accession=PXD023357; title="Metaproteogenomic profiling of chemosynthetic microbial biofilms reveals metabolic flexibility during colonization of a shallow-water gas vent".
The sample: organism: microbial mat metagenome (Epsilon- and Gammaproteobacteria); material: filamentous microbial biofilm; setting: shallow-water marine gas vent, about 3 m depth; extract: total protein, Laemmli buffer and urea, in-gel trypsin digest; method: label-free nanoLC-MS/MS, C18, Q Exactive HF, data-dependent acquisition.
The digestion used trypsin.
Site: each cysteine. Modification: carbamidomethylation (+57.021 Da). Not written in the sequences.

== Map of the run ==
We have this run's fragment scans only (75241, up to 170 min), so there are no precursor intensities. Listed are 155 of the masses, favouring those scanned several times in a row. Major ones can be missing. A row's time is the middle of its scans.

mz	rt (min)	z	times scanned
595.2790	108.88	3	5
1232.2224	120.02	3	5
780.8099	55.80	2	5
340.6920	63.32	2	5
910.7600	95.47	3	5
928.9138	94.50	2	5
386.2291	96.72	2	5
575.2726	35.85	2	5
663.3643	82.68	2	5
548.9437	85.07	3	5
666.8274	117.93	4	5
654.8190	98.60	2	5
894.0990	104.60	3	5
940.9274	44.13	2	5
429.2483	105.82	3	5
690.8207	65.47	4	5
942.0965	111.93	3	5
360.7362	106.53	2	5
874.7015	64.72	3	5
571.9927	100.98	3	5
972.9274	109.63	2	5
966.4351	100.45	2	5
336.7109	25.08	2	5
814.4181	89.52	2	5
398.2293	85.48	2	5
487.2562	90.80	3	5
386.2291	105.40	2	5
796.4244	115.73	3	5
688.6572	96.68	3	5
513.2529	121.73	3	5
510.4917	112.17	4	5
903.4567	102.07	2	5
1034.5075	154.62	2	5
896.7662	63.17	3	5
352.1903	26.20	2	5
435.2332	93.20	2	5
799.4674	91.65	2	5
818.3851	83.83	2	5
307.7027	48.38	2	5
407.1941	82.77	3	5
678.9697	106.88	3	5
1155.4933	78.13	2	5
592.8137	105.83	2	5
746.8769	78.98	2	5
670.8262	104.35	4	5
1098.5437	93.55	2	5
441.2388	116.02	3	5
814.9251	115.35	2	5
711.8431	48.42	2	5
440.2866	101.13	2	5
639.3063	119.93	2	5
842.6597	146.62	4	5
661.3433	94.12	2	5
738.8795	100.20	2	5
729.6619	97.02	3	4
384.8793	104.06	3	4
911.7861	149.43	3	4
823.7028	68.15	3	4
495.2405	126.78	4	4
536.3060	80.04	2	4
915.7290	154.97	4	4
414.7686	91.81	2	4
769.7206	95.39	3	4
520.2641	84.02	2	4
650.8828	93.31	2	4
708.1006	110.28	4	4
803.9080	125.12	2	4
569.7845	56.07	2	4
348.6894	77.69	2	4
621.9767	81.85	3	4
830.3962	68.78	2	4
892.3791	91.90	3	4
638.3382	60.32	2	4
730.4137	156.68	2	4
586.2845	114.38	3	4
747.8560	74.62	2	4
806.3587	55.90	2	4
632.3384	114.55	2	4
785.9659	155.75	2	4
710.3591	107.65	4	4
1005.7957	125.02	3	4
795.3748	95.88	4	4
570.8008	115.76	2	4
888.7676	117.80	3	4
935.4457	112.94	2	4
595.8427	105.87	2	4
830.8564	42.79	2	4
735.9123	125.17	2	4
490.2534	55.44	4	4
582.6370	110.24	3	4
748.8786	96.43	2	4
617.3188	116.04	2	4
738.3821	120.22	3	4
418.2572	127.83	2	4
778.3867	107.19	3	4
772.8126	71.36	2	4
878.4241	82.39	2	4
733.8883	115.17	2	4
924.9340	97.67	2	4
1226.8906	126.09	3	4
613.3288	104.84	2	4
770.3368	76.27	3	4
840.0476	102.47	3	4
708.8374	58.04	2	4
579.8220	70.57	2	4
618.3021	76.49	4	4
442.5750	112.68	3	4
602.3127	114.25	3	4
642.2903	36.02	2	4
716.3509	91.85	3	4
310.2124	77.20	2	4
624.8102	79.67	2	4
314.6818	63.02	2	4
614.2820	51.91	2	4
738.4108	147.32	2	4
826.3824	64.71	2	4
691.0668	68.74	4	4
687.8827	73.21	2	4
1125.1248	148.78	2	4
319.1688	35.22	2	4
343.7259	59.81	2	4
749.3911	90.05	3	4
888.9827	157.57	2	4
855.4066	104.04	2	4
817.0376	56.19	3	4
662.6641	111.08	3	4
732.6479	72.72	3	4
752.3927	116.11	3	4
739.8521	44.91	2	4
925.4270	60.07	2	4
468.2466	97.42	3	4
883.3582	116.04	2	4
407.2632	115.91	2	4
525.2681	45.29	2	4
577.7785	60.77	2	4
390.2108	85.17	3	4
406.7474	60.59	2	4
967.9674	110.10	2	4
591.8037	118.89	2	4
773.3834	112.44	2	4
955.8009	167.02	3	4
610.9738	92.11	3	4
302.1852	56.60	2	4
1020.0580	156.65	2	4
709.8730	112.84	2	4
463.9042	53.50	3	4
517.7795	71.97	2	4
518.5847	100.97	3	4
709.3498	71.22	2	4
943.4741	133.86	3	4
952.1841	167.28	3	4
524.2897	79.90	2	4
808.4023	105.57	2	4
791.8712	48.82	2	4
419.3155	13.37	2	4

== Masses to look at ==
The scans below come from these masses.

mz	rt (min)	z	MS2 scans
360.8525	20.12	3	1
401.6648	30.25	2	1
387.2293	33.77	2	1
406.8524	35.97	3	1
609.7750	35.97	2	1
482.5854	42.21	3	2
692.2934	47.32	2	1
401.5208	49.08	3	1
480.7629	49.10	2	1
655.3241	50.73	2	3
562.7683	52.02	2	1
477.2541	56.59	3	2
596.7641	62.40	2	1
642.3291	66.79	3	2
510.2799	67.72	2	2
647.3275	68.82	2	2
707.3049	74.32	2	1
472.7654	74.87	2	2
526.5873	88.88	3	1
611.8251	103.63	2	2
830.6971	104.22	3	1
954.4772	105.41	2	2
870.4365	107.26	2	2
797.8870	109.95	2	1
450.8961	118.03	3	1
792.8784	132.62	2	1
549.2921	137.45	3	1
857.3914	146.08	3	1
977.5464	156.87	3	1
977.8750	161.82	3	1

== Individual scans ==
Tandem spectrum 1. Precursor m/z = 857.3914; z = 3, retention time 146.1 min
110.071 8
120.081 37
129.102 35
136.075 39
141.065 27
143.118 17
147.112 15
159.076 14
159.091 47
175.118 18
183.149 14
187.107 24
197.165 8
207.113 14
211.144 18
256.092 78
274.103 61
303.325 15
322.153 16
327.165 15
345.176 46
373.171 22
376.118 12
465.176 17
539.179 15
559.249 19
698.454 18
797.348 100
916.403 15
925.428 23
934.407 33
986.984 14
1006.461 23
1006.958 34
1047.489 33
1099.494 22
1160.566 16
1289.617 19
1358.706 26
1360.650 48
Peptide call: GTDVWYDMEIAELLHPECTYK
Estimated probability: 0.99
Peak identities: 110.071 = imm. H; 129.102 = y1-H2O; 136.075 = imm. Y; 141.065 = b2-H2O; 147.112 = y1; 159.076 = b2; 159.091 = imm. W; 256.092 = b3-H2O; 274.103 = b3; 345.176 = a4; 373.171 = b4; 376.118 = internal DME; 465.176 = internal WYD; 539.179 = internal YDME; 559.249 = b5; 797.348 = y6; 916.403 = y7-H2O; 934.407 = y7; 1006.461 = y16++; 1006.958 = y16++ 13C; 1047.489 = y8; 1099.494 = y17++; 1160.566 = y9; 1289.617 = y10; 1360.650 = y11

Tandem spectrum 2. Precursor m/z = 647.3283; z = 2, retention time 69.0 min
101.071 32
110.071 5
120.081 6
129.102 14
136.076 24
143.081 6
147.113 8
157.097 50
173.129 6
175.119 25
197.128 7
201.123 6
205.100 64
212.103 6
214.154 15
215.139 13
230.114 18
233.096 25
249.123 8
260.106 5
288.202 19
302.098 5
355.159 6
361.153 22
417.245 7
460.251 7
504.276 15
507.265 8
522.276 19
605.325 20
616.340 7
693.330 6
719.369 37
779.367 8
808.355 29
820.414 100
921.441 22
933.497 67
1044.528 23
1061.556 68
Peptide call: TMQLTNTSELR
Estimated probability: 0.99
Peak identities: 101.071 = imm. Q; 175.119 = y1; 197.128 = internal LT-H2O; 205.100 = a2; 215.139 = internal LT; 233.096 = b2; 260.106 = internal MQ; 288.202 = y2; 361.153 = b3; 417.245 = y3; 504.276 = y4; 522.276 = y9-H2O++; 605.325 = y5; 719.369 = y6; 820.414 = y7; 933.497 = y8; 1044.528 = y9-NH3; 1061.556 = y9

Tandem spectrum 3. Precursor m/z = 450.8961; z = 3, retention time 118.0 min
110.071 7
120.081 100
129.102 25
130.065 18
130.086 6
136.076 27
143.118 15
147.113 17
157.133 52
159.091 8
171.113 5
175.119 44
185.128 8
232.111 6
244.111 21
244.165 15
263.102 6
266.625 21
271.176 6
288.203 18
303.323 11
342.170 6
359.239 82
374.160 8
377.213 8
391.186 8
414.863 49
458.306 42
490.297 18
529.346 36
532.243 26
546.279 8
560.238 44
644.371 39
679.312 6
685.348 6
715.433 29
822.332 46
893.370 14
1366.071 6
Peptide call: RCGWFDAVALR
Estimated probability: 0.99
Peak identities: 120.081 = imm. F; 143.118 = internal AV-CO; 157.133 = internal AL-CO; 159.091 = imm. W; 171.113 = internal AV; 175.119 = y1; 185.128 = internal AL; 263.102 = internal FD; 271.176 = y2-NH3; 288.203 = y2; 359.239 = y3; 374.160 = b3; 458.306 = y4; 529.346 = y5; 532.243 = b9++; 560.238 = b4; 644.371 = y6; 822.332 = b6; 893.370 = b7

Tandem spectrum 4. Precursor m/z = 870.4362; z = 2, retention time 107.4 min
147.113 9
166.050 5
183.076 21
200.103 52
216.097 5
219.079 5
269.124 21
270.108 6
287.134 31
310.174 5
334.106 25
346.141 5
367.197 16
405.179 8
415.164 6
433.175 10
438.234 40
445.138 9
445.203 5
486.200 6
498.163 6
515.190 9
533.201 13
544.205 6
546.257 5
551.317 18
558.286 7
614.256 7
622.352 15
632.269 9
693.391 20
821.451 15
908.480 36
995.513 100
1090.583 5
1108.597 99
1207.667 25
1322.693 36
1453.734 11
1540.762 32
Peptide call: AQM[Oxidation]DAVLSDIEFSAVK
Estimated probability: 0.90
Peak identities: 147.113 = y1; 183.076 = b2-NH3; 200.103 = b2; 334.106 = internal M[Oxidation]DA; 433.175 = internal M[Oxidation]DAV; 445.138 = b4-NH3; 515.190 = b5-H2O; 533.201 = b5; 551.317 = y5; 614.256 = b6-H2O; 632.269 = b6; 908.480 = y8; 995.513 = y9; 1090.583 = y10-H2O; 1108.597 = y10; 1207.667 = y11; 1540.762 = y14

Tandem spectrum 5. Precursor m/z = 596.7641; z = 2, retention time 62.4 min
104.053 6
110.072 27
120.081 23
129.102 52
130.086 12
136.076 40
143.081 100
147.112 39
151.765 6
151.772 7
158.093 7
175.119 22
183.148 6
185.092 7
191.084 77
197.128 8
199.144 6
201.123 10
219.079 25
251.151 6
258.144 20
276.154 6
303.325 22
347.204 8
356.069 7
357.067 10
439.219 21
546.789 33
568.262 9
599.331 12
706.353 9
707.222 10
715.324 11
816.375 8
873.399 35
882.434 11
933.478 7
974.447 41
Peptide call: SMTGTFEYEK
Estimated probability: 0.99
Peak identities: 104.053 = imm. M; 120.081 = imm. F; 129.102 = y1-H2O; 130.086 = y1-NH3; 136.076 = imm. Y; 147.112 = y1; 191.084 = a2; 219.079 = b2; 258.144 = y2-H2O; 276.154 = y2; 439.219 = y3; 568.262 = y4; 715.324 = y5; 816.375 = y6; 873.399 = y7; 974.447 = y8

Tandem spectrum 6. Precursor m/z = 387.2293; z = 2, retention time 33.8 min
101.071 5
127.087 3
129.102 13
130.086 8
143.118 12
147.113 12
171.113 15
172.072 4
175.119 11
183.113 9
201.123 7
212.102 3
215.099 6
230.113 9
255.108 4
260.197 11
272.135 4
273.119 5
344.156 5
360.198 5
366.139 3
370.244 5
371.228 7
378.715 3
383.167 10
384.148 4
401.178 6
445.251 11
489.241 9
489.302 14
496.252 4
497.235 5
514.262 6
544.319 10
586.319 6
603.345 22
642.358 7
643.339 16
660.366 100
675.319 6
Peptide call: unknown

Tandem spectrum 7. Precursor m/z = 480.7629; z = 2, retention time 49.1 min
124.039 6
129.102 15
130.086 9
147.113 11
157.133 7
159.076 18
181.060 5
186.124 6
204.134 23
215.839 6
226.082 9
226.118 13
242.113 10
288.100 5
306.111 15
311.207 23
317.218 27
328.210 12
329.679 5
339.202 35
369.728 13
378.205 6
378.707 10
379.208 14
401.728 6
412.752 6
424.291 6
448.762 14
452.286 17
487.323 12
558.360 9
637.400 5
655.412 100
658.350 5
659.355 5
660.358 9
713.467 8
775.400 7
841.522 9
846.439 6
Peptide call: TGM[Oxidation]PAGIIGK
Estimated probability: 0.99
Peak identities: 129.102 = y1-H2O; 130.086 = y1-NH3; 147.113 = y1; 159.076 = b2; 186.124 = y2-H2O; 204.134 = y2; 226.118 = internal PAG; 242.113 = b3-CH4SO; 288.100 = b3-H2O; 306.111 = b3; 317.218 = y3; 328.210 = y7++; 339.202 = internal PAGI; 369.728 = y8-CH4SO++; 401.728 = y8++; 448.762 = p-CH4SO++; 452.286 = internal PAGII; 487.323 = y5; 558.360 = y6; 655.412 = y7

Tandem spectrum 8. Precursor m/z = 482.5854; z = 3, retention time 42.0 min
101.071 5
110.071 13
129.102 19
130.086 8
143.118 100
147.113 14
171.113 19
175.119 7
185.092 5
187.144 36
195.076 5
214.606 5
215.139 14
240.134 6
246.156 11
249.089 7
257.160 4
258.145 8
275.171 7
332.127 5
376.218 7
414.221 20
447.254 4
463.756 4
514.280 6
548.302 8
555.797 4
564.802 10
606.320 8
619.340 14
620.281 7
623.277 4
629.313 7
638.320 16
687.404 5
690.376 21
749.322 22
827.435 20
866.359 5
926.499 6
Peptide call: GLM[Oxidation]TTVHAATATQK
Estimated probability: 0.99
Peak identities: 101.071 = imm. Q; 110.071 = imm. H; 129.102 = y1-H2O; 130.086 = y1-NH3; 143.118 = a2; 147.113 = y1; 171.113 = b2; 249.089 = internal M[Oxidation]T; 257.160 = y2-H2O; 258.145 = y2-NH3; 275.171 = y2; 376.218 = y3; 414.221 = y8++; 447.254 = y4; 463.756 = y9++; 514.280 = y10++; 548.302 = y5; 555.797 = y11-H2O++; 564.802 = y11++; 606.320 = y12-CH4SO++; 619.340 = y6; 629.313 = y12-H2O++; 638.320 = y12++; 690.376 = y7; 827.435 = y8; 926.499 = y9

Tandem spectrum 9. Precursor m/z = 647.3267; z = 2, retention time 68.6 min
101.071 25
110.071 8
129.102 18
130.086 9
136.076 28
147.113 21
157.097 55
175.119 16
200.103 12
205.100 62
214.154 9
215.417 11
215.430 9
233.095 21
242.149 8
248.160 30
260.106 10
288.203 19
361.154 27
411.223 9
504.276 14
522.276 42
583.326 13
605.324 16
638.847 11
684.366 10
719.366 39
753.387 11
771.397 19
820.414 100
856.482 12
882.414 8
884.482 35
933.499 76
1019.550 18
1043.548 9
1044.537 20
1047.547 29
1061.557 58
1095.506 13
The same precursor as scan 2 and at about the same time. Shared peaks include that scan's y1, y2, y4, y5, y6, y7, y8 and y9.
Peptide call: TMQLTNTSELR
Estimated probability: 0.99
Peak identities: 101.071 = imm. Q; 175.119 = y1; 205.100 = a2; 214.154 = internal QL-CO; 233.095 = b2; 242.149 = internal QL; 260.106 = internal MQ; 288.203 = y2; 361.154 = b3; 504.276 = y4; 522.276 = y9-H2O++; 605.324 = y5; 719.366 = y6; 820.414 = y7; 933.499 = y8; 1043.548 = y9-H2O; 1044.537 = y9-NH3; 1061.557 = y9

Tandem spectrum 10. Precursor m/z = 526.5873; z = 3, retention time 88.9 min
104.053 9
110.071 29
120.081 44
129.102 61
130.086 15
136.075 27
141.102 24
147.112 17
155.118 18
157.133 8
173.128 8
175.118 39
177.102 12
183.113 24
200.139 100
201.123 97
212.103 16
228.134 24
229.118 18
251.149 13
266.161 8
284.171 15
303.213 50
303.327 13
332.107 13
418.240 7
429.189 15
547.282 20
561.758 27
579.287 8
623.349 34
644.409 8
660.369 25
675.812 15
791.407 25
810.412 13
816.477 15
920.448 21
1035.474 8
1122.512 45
Peptide call: NIDISDEMLEDKR
Estimated probability: 0.99
Peak identities: 104.053 = imm. M; 173.128 = internal IS-CO; 175.118 = y1; 183.113 = internal IS-H2O; 200.139 = a2; 201.123 = internal IS; 228.134 = b2; 229.118 = internal ID; 303.213 = y2; 332.107 = internal SDE; 418.240 = y3; 547.282 = y4; 561.758 = y9++; 660.369 = y5; 675.812 = y11++; 791.407 = y6; 920.448 = y7; 1035.474 = y8; 1122.512 = y9

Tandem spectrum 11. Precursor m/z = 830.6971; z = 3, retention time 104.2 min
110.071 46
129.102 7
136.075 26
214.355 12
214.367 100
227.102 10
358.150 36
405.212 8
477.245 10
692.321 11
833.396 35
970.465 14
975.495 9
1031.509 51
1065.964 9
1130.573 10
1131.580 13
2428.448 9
Peptide call: YGHFSLATESM[Oxidation]YDHPMQWGSK with an M+2 precursor
Estimated probability: 0.60
Peak identities: 110.071 = imm. H; 129.102 = y1-H2O; 136.075 = imm. Y; 358.150 = b3; 477.245 = y4; 833.396 = y7; 1065.964 = y18++

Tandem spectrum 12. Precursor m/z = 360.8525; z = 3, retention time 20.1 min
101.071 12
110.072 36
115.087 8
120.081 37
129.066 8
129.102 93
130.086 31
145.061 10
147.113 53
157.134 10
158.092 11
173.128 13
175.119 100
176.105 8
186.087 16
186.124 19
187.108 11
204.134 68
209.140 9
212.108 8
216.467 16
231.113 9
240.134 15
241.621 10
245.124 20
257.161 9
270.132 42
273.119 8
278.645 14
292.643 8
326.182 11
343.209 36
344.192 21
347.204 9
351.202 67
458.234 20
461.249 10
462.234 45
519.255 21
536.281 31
Peptide call: KQSGGSGQFGK
Estimated probability: 0.99
Peak identities: 101.071 = imm. Q; 120.081 = b2-H2O++; 129.102 = y1-H2O; 130.086 = y1-NH3; 145.061 = internal SG; 147.113 = y1; 158.092 = internal GQ-CO; 176.105 = y3++; 186.087 = internal GQ; 186.124 = y2-H2O; 187.108 = y2-NH3; 204.134 = y2; 240.134 = y4++; 257.161 = b2; 273.119 = internal QSG; 292.643 = b7-H2O++; 326.182 = b3-H2O; 344.192 = b3; 351.202 = y3; 458.234 = b5; 461.249 = y4-H2O; 462.234 = y4-NH3; 519.255 = y5-NH3; 536.281 = y5

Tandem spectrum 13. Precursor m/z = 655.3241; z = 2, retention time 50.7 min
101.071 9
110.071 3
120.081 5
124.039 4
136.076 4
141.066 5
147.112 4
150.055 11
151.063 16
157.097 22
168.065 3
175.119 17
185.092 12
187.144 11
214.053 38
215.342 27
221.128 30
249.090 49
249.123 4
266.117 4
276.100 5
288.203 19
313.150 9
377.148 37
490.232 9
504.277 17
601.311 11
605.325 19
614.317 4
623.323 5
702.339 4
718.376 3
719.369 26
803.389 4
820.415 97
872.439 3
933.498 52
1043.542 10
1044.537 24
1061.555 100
Against scan 2, this peptide measures about 15.99 Da heavier. Recurring here: scan 2's y1, y2, y4, y5, y6, y7, y8 and y9. Shifted by that mass: that scan's b2 to 249.090, b3 to 377.148.
Peptide call: TM[Oxidation]QLTNTSELR
Estimated probability: 0.99
Peak identities: 101.071 = imm. Q; 175.119 = y1; 185.092 = b2-CH4SO; 249.090 = b2; 276.100 = internal M[Oxidation]Q; 288.203 = y2; 313.150 = b3-CH4SO; 377.148 = b3; 490.232 = b4; 504.277 = y4; 605.325 = y5; 623.323 = p-CH4SO++; 702.339 = y6-NH3; 719.369 = y6; 803.389 = y7-NH3; 820.415 = y7; 933.498 = y8; 1043.542 = y9-H2O; 1044.537 = y9-NH3; 1061.555 = y9

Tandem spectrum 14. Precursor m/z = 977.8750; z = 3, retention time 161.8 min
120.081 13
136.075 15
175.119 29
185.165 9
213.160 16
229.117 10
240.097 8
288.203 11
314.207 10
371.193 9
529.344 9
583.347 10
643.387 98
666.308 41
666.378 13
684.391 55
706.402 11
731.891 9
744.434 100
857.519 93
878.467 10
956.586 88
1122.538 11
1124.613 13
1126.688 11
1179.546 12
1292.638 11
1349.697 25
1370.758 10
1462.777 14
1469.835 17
Peptide call: LVLEQTPPDLAGDIVEN[Deamidated]GIVLTGGGALIR
Estimated probability: 0.95
Peak identities: 175.119 = y1; 185.165 = a2; 213.160 = b2; 229.117 = internal DL; 288.203 = y2; 314.207 = internal VLT; 371.193 = internal LEQ; 529.344 = y5; 583.347 = b5; 643.387 = y7; 666.378 = b6-H2O; 684.391 = b6; 744.434 = y8; 857.519 = y9; 956.586 = y10; 1124.613 = y23++; 1126.688 = y12; 1349.697 = b13; 1370.758 = y14; 1462.777 = b14; 1469.835 = y15

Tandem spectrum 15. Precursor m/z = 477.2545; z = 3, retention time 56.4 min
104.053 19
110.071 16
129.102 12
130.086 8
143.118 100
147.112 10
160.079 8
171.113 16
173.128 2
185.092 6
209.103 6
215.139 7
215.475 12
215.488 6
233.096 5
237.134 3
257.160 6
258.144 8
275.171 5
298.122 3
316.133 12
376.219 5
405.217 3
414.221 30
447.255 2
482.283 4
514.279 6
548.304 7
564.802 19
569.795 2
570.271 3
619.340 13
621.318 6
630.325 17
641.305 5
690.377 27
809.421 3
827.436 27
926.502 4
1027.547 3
Against scan 8, the neutral mass is about 15.99 Da lighter. Recurring here: that scan's y5, y6, y7, y8, y8++, y9, y10++ and y11++. Moved by the same mass, divided by the ion's charge: that scan's y12++ to 630.325.
Peptide call: GLMTTVHAATATQK
Estimated probability: 0.99
Peak identities: 104.053 = imm. M; 110.071 = imm. H; 129.102 = y1-H2O; 130.086 = y1-NH3; 143.118 = a2; 147.112 = y1; 171.113 = b2; 209.103 = internal HA; 233.096 = internal MT; 237.134 = internal VH; 257.160 = y2-H2O; 258.144 = y2-NH3; 275.171 = y2; 376.219 = y3; 405.217 = y8-H2O++; 414.221 = y8++; 447.255 = y4; 514.279 = y10++; 548.304 = y5; 564.802 = y11++; 619.340 = y6; 621.318 = y12-H2O++; 630.325 = y12++; 690.377 = y7; 809.421 = y8-H2O; 827.436 = y8; 926.502 = y9; 1027.547 = y10

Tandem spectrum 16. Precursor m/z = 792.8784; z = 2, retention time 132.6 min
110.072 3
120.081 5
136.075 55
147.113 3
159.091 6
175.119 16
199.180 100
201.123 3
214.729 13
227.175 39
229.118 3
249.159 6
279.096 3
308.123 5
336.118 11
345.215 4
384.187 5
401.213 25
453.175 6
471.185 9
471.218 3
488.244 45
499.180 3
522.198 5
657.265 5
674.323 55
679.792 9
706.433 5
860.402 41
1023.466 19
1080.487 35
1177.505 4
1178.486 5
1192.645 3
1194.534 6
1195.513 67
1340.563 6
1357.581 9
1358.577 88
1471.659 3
Peptide call: LIYN[Deamidated]GYWWSPER
Estimated probability: 0.99
Peak identities: 136.075 = imm. Y; 159.091 = imm. W; 175.119 = y1; 199.180 = a2; 227.175 = b2; 279.096 = internal YN[Deamidated]; 336.118 = internal YN[Deamidated]G; 384.187 = y3-NH3; 401.213 = y3; 471.218 = y4-NH3; 488.244 = y4; 499.180 = internal YN[Deamidated]GY; 522.198 = internal N[Deamidated]GYW; 674.323 = y5; 679.792 = y10++; 860.402 = y6; 1023.466 = y7; 1080.487 = y8; 1177.505 = y9-H2O; 1178.486 = y9-NH3; 1195.513 = y9; 1340.563 = y10-H2O; 1358.577 = y10; 1471.659 = y11

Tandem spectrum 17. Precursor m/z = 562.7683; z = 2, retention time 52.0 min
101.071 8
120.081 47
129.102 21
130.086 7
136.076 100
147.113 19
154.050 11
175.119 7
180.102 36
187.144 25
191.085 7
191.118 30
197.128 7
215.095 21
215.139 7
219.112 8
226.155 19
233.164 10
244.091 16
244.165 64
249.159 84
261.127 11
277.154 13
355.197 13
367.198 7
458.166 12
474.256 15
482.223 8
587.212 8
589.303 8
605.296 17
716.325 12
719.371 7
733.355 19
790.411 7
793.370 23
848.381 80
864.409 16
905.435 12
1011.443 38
Peptide call: LYDQMTEPK
Estimated probability: 0.99
Peak identities: 101.071 = imm. Q; 129.102 = y1-H2O; 130.086 = y1-NH3; 136.076 = imm. Y; 147.113 = y1; 226.155 = y2-H2O; 244.091 = internal DQ; 244.165 = y2; 249.159 = a2; 277.154 = b2; 355.197 = y3-H2O; 474.256 = y4; 605.296 = y5; 716.325 = y6-NH3; 733.355 = y6; 848.381 = y7; 1011.443 = y8

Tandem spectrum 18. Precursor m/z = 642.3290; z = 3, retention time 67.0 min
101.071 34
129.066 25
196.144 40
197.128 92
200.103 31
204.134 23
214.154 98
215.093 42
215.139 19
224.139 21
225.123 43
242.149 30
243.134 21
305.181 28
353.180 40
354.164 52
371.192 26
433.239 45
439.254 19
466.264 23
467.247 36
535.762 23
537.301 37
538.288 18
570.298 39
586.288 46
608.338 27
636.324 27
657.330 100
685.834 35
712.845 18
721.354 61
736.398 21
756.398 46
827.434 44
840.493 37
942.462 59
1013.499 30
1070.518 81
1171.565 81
Peptide call: QIEIAAQTGADAVSHGATGK
Estimated probability: 0.99
Peak identities: 101.071 = a1; 129.066 = internal GA; 200.103 = internal AQ; 204.134 = y2; 214.154 = a2; 215.139 = internal IE-CO; 224.139 = b2-H2O; 225.123 = b2-NH3; 242.149 = b2; 243.134 = internal IE; 305.181 = y3; 353.180 = b3-H2O; 354.164 = b3-NH3; 371.192 = b3; 433.239 = y5; 466.264 = b4-H2O; 467.247 = b4-NH3; 535.762 = y12++; 537.301 = b5-H2O; 538.288 = b5-NH3; 570.298 = y6; 586.288 = y13++; 608.338 = b6-H2O; 636.324 = p-H2O+++; 657.330 = y7; 685.834 = y15++; 712.845 = y16-NH3++; 721.354 = y16++; 736.398 = b7-H2O; 756.398 = y8; 827.434 = y9; 942.462 = y10; 1013.499 = y11; 1070.518 = y12; 1171.565 = y13

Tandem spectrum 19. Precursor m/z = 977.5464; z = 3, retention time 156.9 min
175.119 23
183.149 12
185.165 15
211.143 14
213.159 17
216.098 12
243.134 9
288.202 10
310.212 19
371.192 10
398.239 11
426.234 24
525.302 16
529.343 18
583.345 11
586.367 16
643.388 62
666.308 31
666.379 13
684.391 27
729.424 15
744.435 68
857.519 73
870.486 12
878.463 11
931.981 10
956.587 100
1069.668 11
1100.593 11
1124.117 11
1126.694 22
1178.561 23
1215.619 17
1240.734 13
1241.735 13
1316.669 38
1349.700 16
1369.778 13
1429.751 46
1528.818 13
Against scan 14, this peptide measures about 0.99 Da lighter. Shared peaks include scan 14's y1, y2, y5, y7, y8, y9, y10 and y12. Shifted by that mass, divided by the ion's charge: scan 14's y14 to 1369.778, y23++ to 1124.117.
Peptide call: LVLEQTPPDLAGDIVENGIVLTGGGALIR
Estimated probability: 0.99
Peak identities: 175.119 = y1; 185.165 = a2; 213.159 = b2; 216.098 = internal TGG; 243.134 = internal LE; 288.202 = y2; 371.192 = internal LEQ; 529.343 = y5; 583.345 = b5; 586.367 = y6; 643.388 = y7; 666.379 = b6-H2O; 684.391 = b6; 744.435 = y8; 857.519 = y9; 956.587 = y10; 1069.668 = y11; 1124.117 = y23++; 1126.694 = y12; 1240.734 = y13; 1241.735 = y13 13C; 1349.700 = b13; 1369.778 = y14

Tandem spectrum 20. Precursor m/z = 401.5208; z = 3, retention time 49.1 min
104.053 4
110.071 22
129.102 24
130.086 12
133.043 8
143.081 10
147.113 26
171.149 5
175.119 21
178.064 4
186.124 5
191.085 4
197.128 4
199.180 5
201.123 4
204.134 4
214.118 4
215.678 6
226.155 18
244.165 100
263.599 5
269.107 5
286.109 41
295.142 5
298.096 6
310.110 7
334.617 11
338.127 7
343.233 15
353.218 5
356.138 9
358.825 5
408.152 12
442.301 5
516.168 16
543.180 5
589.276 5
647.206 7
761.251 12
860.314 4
Peptide call: SMHCMNVVPK
Estimated probability: 0.99
Peak identities: 104.053 = imm. M; 110.071 = imm. H; 129.102 = y1-H2O; 130.086 = y1-NH3; 133.043 = imm. C(cam); 147.113 = y1; 186.124 = internal NV-CO; 191.085 = a2; 197.128 = internal VP; 214.118 = internal NV; 226.155 = y2-H2O; 244.165 = y2; 269.107 = internal MH; 298.096 = internal HC; 338.127 = b3-H2O; 343.233 = y3; 356.138 = b3; 442.301 = y4; 516.168 = b4; 543.180 = internal HCMN; 647.206 = b5; 761.251 = b6; 860.314 = b7

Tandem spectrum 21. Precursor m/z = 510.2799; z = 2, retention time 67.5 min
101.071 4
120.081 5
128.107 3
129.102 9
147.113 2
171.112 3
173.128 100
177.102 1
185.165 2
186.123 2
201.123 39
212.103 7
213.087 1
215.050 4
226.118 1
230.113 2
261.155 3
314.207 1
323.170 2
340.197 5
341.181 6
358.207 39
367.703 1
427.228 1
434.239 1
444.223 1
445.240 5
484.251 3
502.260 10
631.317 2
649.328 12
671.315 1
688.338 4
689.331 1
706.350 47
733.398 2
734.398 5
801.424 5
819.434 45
Peptide call: TVIGYGAPNK
Estimated probability: 0.99
Peak identities: 129.102 = y1-H2O; 147.113 = y1; 171.112 = internal IG; 173.128 = a2; 201.123 = b2; 212.103 = internal PN; 226.118 = internal GAP; 261.155 = y2; 314.207 = b3; 340.197 = y3-H2O; 341.181 = y3-NH3; 358.207 = y3; 649.328 = y6; 706.350 = y7; 819.434 = y8

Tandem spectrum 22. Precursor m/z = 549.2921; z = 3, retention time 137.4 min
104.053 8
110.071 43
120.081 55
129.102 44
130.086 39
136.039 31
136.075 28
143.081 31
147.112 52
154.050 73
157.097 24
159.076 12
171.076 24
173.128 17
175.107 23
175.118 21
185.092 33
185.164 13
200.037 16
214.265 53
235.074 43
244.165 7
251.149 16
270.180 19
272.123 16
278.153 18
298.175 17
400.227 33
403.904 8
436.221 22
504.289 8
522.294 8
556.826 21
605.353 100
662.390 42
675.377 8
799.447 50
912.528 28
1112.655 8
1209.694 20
Peptide call: SM[Oxidation]TTPSILHILSAMK
Estimated probability: 0.99
Peak identities: 104.053 = imm. M; 110.071 = imm. H; 129.102 = y1-H2O; 130.086 = y1-NH3; 147.112 = y1; 157.097 = internal PS-CO; 159.076 = internal SA; 171.076 = b2-CH4SO; 185.092 = internal PS; 235.074 = b2; 251.149 = internal LH; 272.123 = b3-CH4SO; 278.153 = y2; 298.175 = internal PSI; 400.227 = y7++; 436.221 = y4; 556.826 = y10++; 605.353 = y11++; 662.390 = y6; 799.447 = y7; 912.528 = y8; 1112.655 = y10; 1209.694 = y11

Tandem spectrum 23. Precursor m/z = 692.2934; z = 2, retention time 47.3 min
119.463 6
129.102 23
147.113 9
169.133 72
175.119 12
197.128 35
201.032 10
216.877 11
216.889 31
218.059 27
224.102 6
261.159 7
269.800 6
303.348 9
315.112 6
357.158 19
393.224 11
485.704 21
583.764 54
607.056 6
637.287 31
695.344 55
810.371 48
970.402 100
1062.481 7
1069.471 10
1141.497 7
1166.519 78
Peptide call: GCPVCN[Deamidated]GSGYVGR
Estimated probability: 0.99
Peak identities: 169.133 = internal PV-CO; 175.119 = y1; 197.128 = internal PV; 218.059 = b2; 315.112 = b3; 357.158 = internal CPV; 485.704 = y9++; 583.764 = y11++; 695.344 = y7; 810.371 = y8; 970.402 = y9; 1069.471 = y10; 1166.519 = y11

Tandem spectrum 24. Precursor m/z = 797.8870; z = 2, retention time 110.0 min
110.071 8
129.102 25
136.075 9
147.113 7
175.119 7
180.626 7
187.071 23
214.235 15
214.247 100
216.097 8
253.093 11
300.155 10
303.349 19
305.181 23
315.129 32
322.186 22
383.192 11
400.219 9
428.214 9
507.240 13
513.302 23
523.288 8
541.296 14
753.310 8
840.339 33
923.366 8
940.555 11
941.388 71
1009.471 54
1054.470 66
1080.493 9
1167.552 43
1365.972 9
Peptide call: GAGELLITSMDSDGTK
Estimated probability: 0.99
Peak identities: 129.102 = y1-H2O; 147.113 = y1; 187.071 = internal GE; 300.155 = internal GEL; 305.181 = y3; 315.129 = b4; 400.219 = a5; 428.214 = b5; 507.240 = y5; 513.302 = a6; 523.288 = b6-H2O; 541.296 = b6; 753.310 = y7; 840.339 = y8; 941.388 = y9; 1054.470 = y10; 1167.552 = y11

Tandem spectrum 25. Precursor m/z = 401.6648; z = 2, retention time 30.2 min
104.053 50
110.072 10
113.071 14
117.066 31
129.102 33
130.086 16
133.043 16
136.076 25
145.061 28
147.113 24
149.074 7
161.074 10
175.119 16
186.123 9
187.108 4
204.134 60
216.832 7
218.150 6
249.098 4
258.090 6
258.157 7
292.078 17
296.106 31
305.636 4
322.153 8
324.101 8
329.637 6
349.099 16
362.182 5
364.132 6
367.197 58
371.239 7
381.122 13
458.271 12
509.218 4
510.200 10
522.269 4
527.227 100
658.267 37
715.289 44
Peptide call: SGMCYGK
Estimated probability: 0.99
Peak identities: 104.053 = imm. M; 117.066 = a2; 129.102 = y1-H2O; 130.086 = y1-NH3; 133.043 = imm. C(cam); 136.076 = imm. Y; 145.061 = b2; 147.113 = y1; 186.123 = y2-H2O; 187.108 = y2-NH3; 204.134 = y2; 258.090 = b3-H2O; 292.078 = internal MC; 296.106 = internal CY-CO; 324.101 = internal CY; 329.637 = y5++; 349.099 = internal GMC; 367.197 = y3; 381.122 = internal CYG; 509.218 = y4-H2O; 510.200 = y4-NH3; 527.227 = y4; 658.267 = y5; 715.289 = y6

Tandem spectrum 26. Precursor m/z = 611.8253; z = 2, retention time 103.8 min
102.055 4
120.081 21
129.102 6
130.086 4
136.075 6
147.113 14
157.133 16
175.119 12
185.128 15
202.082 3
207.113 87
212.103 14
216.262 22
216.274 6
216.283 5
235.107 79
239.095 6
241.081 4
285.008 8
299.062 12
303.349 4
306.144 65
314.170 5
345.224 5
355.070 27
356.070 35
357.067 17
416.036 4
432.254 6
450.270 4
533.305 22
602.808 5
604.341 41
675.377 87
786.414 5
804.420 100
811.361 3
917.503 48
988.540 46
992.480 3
Peptide call: SFAIEAATSGIR
Estimated probability: 0.99
Peak identities: 102.055 = imm. E; 120.081 = imm. F; 157.133 = internal AI-CO; 175.119 = y1; 185.128 = internal AI; 207.113 = a2; 235.107 = b2; 306.144 = b3; 314.170 = internal AIE; 345.224 = y3; 432.254 = y4; 533.305 = y5; 604.341 = y6; 675.377 = y7; 786.414 = y8-H2O; 804.420 = y8; 917.503 = y9; 988.540 = y10

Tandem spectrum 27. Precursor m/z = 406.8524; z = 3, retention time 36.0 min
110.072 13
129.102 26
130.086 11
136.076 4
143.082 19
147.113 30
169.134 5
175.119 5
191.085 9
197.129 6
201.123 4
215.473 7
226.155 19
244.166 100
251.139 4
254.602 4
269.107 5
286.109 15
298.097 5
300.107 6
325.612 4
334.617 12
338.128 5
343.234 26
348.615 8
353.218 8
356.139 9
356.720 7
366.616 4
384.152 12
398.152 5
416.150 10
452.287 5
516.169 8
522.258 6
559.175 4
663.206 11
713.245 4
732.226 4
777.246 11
Relative to scan 20, the neutral mass is about 15.99 Da heavier. The peaks in common include scan 20's b3, b4, y1, y2 and y3. Shifted by that mass: scan 20's b5 to 663.206, b6 to 777.246.
Peptide call: SMHCM[Oxidation]NVVPK
Estimated probability: 0.99
Peak identities: 110.072 = imm. H; 129.102 = y1-H2O; 130.086 = y1-NH3; 147.113 = y1; 169.134 = internal VP-CO; 191.085 = a2; 197.129 = internal VP; 226.155 = y2-H2O; 244.166 = y2; 269.107 = internal MH; 298.097 = internal HC; 338.128 = b3-H2O; 343.234 = y3; 356.139 = b3; 516.169 = b4; 559.175 = internal HCM[Oxidation]N; 663.206 = b5; 713.245 = b6-CH4SO; 777.246 = b6

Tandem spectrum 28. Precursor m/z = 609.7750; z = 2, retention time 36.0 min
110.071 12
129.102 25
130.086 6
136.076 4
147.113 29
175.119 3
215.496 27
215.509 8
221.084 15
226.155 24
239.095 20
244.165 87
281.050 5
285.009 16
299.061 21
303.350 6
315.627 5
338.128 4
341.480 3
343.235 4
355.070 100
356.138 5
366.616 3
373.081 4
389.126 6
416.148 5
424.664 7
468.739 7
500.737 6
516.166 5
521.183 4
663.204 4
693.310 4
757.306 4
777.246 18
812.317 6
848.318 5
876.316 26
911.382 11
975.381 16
Same neutral mass as scan 27, in a different charge state and at about the same time. Recurring here: that scan's b3, b4, b5, b6, y1, y2 and y3.
Peptide call: SMHCM[Oxidation]NVVPK
Estimated probability: 0.99
Peak identities: 110.071 = imm. H; 129.102 = y1-H2O; 130.086 = y1-NH3; 147.113 = y1; 226.155 = y2-H2O; 244.165 = y2; 338.128 = b3-H2O; 343.235 = y3; 356.138 = b3; 389.126 = b6++; 468.739 = y8-CH4SO++; 500.737 = y8++; 516.166 = b4; 521.183 = internal CM[Oxidation]NV; 663.204 = b5; 777.246 = b6; 812.317 = b7-CH4SO; 848.318 = a7; 876.316 = b7; 911.382 = b8-CH4SO; 975.381 = b8

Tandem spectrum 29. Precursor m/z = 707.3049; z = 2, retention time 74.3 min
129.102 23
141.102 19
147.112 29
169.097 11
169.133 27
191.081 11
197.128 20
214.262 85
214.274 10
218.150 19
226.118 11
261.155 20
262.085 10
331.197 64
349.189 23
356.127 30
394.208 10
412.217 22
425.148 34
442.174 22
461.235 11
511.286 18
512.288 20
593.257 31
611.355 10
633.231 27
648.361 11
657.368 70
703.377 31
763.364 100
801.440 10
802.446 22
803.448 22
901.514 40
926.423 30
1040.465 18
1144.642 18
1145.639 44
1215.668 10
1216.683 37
Peptide call: EPM[Oxidation]NYGLEDMAK
Estimated probability: 0.99
Peak identities: 129.102 = y1-H2O; 147.112 = y1; 218.150 = y2; 349.189 = y3; 356.127 = b3-H2O; 425.148 = internal M[Oxidation]NY; 593.257 = y5; 633.231 = b5-H2O; 763.364 = y7; 926.423 = y8; 1040.465 = y9
Likely also present: VPAGSVVVSGNLPSK/2 at m/z 705.90, with 197.128 = b2; 331.197 = y3; 412.217 = b5; 511.286 = b6; 801.440 = y8

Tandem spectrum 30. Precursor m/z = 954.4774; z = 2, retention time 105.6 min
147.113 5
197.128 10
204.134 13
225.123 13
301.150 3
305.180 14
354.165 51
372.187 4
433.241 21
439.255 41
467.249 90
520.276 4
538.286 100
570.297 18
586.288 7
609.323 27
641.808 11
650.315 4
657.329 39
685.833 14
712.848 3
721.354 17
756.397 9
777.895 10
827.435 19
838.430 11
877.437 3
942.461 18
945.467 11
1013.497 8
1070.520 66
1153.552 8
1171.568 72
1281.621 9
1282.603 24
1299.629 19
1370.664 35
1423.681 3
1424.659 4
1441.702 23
Compared with scan 18, the neutral mass is about 17.02 Da lighter. Recurring here: that scan's y9, y10, y11, y12, y13, y13++, y15++ and y16++. Moved by the same mass: scan 18's b2 to 225.123, b3 to 354.165.
Peptide call: [Gln->pyro-Glu]-QIEIAAQTGADAVSHGATGK
Estimated probability: 0.99
Peak identities: 147.113 = y1; 197.128 = a2; 204.134 = y2; 225.123 = b2; 301.150 = internal AQT; 305.180 = y3; 354.165 = b3; 372.187 = internal AAQT; 433.241 = y5; 439.255 = a4; 467.249 = b4; 520.276 = b5-H2O; 538.286 = b5; 570.297 = y6; 586.288 = y13++; 609.323 = b6; 641.808 = y14-NH3++; 650.315 = y14++; 657.329 = y7; 685.833 = y15++; 721.354 = y16++; 756.397 = y8; 777.895 = y17++; 827.435 = y9; 838.430 = b8; 877.437 = b9-H2O; 942.461 = y10; 945.467 = p-H2O++; 1013.497 = y11; 1070.520 = y12; 1153.552 = y13-H2O; 1171.568 = y13; 1281.621 = y14-H2O; 1282.603 = y14-NH3; 1299.629 = y14; 1370.664 = y15; 1423.681 = y16-H2O; 1441.702 = y16

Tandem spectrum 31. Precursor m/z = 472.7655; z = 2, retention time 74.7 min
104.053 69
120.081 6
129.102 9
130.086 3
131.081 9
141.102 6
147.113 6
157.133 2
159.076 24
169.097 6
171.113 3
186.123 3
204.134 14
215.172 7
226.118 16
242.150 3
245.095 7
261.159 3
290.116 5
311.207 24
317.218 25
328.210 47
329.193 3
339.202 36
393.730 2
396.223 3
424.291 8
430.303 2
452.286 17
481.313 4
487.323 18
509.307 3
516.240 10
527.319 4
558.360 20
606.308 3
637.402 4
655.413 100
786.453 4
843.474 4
Compared with scan 7, this peptide measures about 15.99 Da lighter. Recurring here: scan 7's b2, y1, y2, y3, y5, y6, y7 and y7++. Moved by the same mass, divided by the ion's charge: scan 7's b3 to 290.116, y8++ to 393.730.
Peptide call: TGMPAGIIGK
Estimated probability: 0.99
Peak identities: 104.053 = imm. M; 129.102 = y1-H2O; 130.086 = y1-NH3; 131.081 = a2; 141.102 = internal PA-CO; 147.113 = y1; 159.076 = b2; 169.097 = internal PA; 171.113 = internal GI; 186.123 = y2-H2O; 204.134 = y2; 226.118 = internal PAG; 242.150 = internal AGI; 290.116 = b3; 317.218 = y3; 328.210 = y7++; 339.202 = internal PAGI; 393.730 = y8++; 430.303 = y4; 452.286 = internal PAGII; 487.323 = y5; 509.307 = internal PAGIIG; 558.360 = y6; 655.413 = y7; 786.453 = y8; 843.474 = y9

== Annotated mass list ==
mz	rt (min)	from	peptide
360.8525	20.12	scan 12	KQSGGSGQFGK
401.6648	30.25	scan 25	SGMCYGK
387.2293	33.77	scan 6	unknown
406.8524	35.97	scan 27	SMHCM[Oxidation]NVVPK
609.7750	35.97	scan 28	SMHCM[Oxidation]NVVPK
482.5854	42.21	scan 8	GLM[Oxidation]TTVHAATATQK
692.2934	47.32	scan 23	GCPVCN[Deamidated]GSGYVGR
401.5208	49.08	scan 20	SMHCMNVVPK
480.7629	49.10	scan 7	TGM[Oxidation]PAGIIGK
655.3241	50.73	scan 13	TM[Oxidation]QLTNTSELR
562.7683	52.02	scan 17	LYDQMTEPK
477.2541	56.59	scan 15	GLMTTVHAATATQK
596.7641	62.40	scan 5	SMTGTFEYEK
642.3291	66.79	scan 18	QIEIAAQTGADAVSHGATGK
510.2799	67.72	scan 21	TVIGYGAPNK
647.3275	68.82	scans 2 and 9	TMQLTNTSELR
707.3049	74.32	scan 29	EPM[Oxidation]NYGLEDMAK
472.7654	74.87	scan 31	TGMPAGIIGK
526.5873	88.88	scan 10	NIDISDEMLEDKR
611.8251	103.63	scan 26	SFAIEAATSGIR
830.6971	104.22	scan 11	YGHFSLATESM[Oxidation]YDHPMQWGSK with an M+2 precursor (uncertain)
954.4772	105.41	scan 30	[Gln->pyro-Glu]-QIEIAAQTGADAVSHGATGK
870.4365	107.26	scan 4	AQM[Oxidation]DAVLSDIEFSAVK
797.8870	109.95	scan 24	GAGELLITSMDSDGTK
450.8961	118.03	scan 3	RCGWFDAVALR
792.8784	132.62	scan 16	LIYN[Deamidated]GYWWSPER
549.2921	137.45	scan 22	SM[Oxidation]TTPSILHILSAMK
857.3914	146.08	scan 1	GTDVWYDMEIAELLHPECTYK
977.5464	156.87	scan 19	LVLEQTPPDLAGDIVENGIVLTGGGALIR
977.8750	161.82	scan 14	LVLEQTPPDLAGDIVEN[Deamidated]GIVLTGGGALIR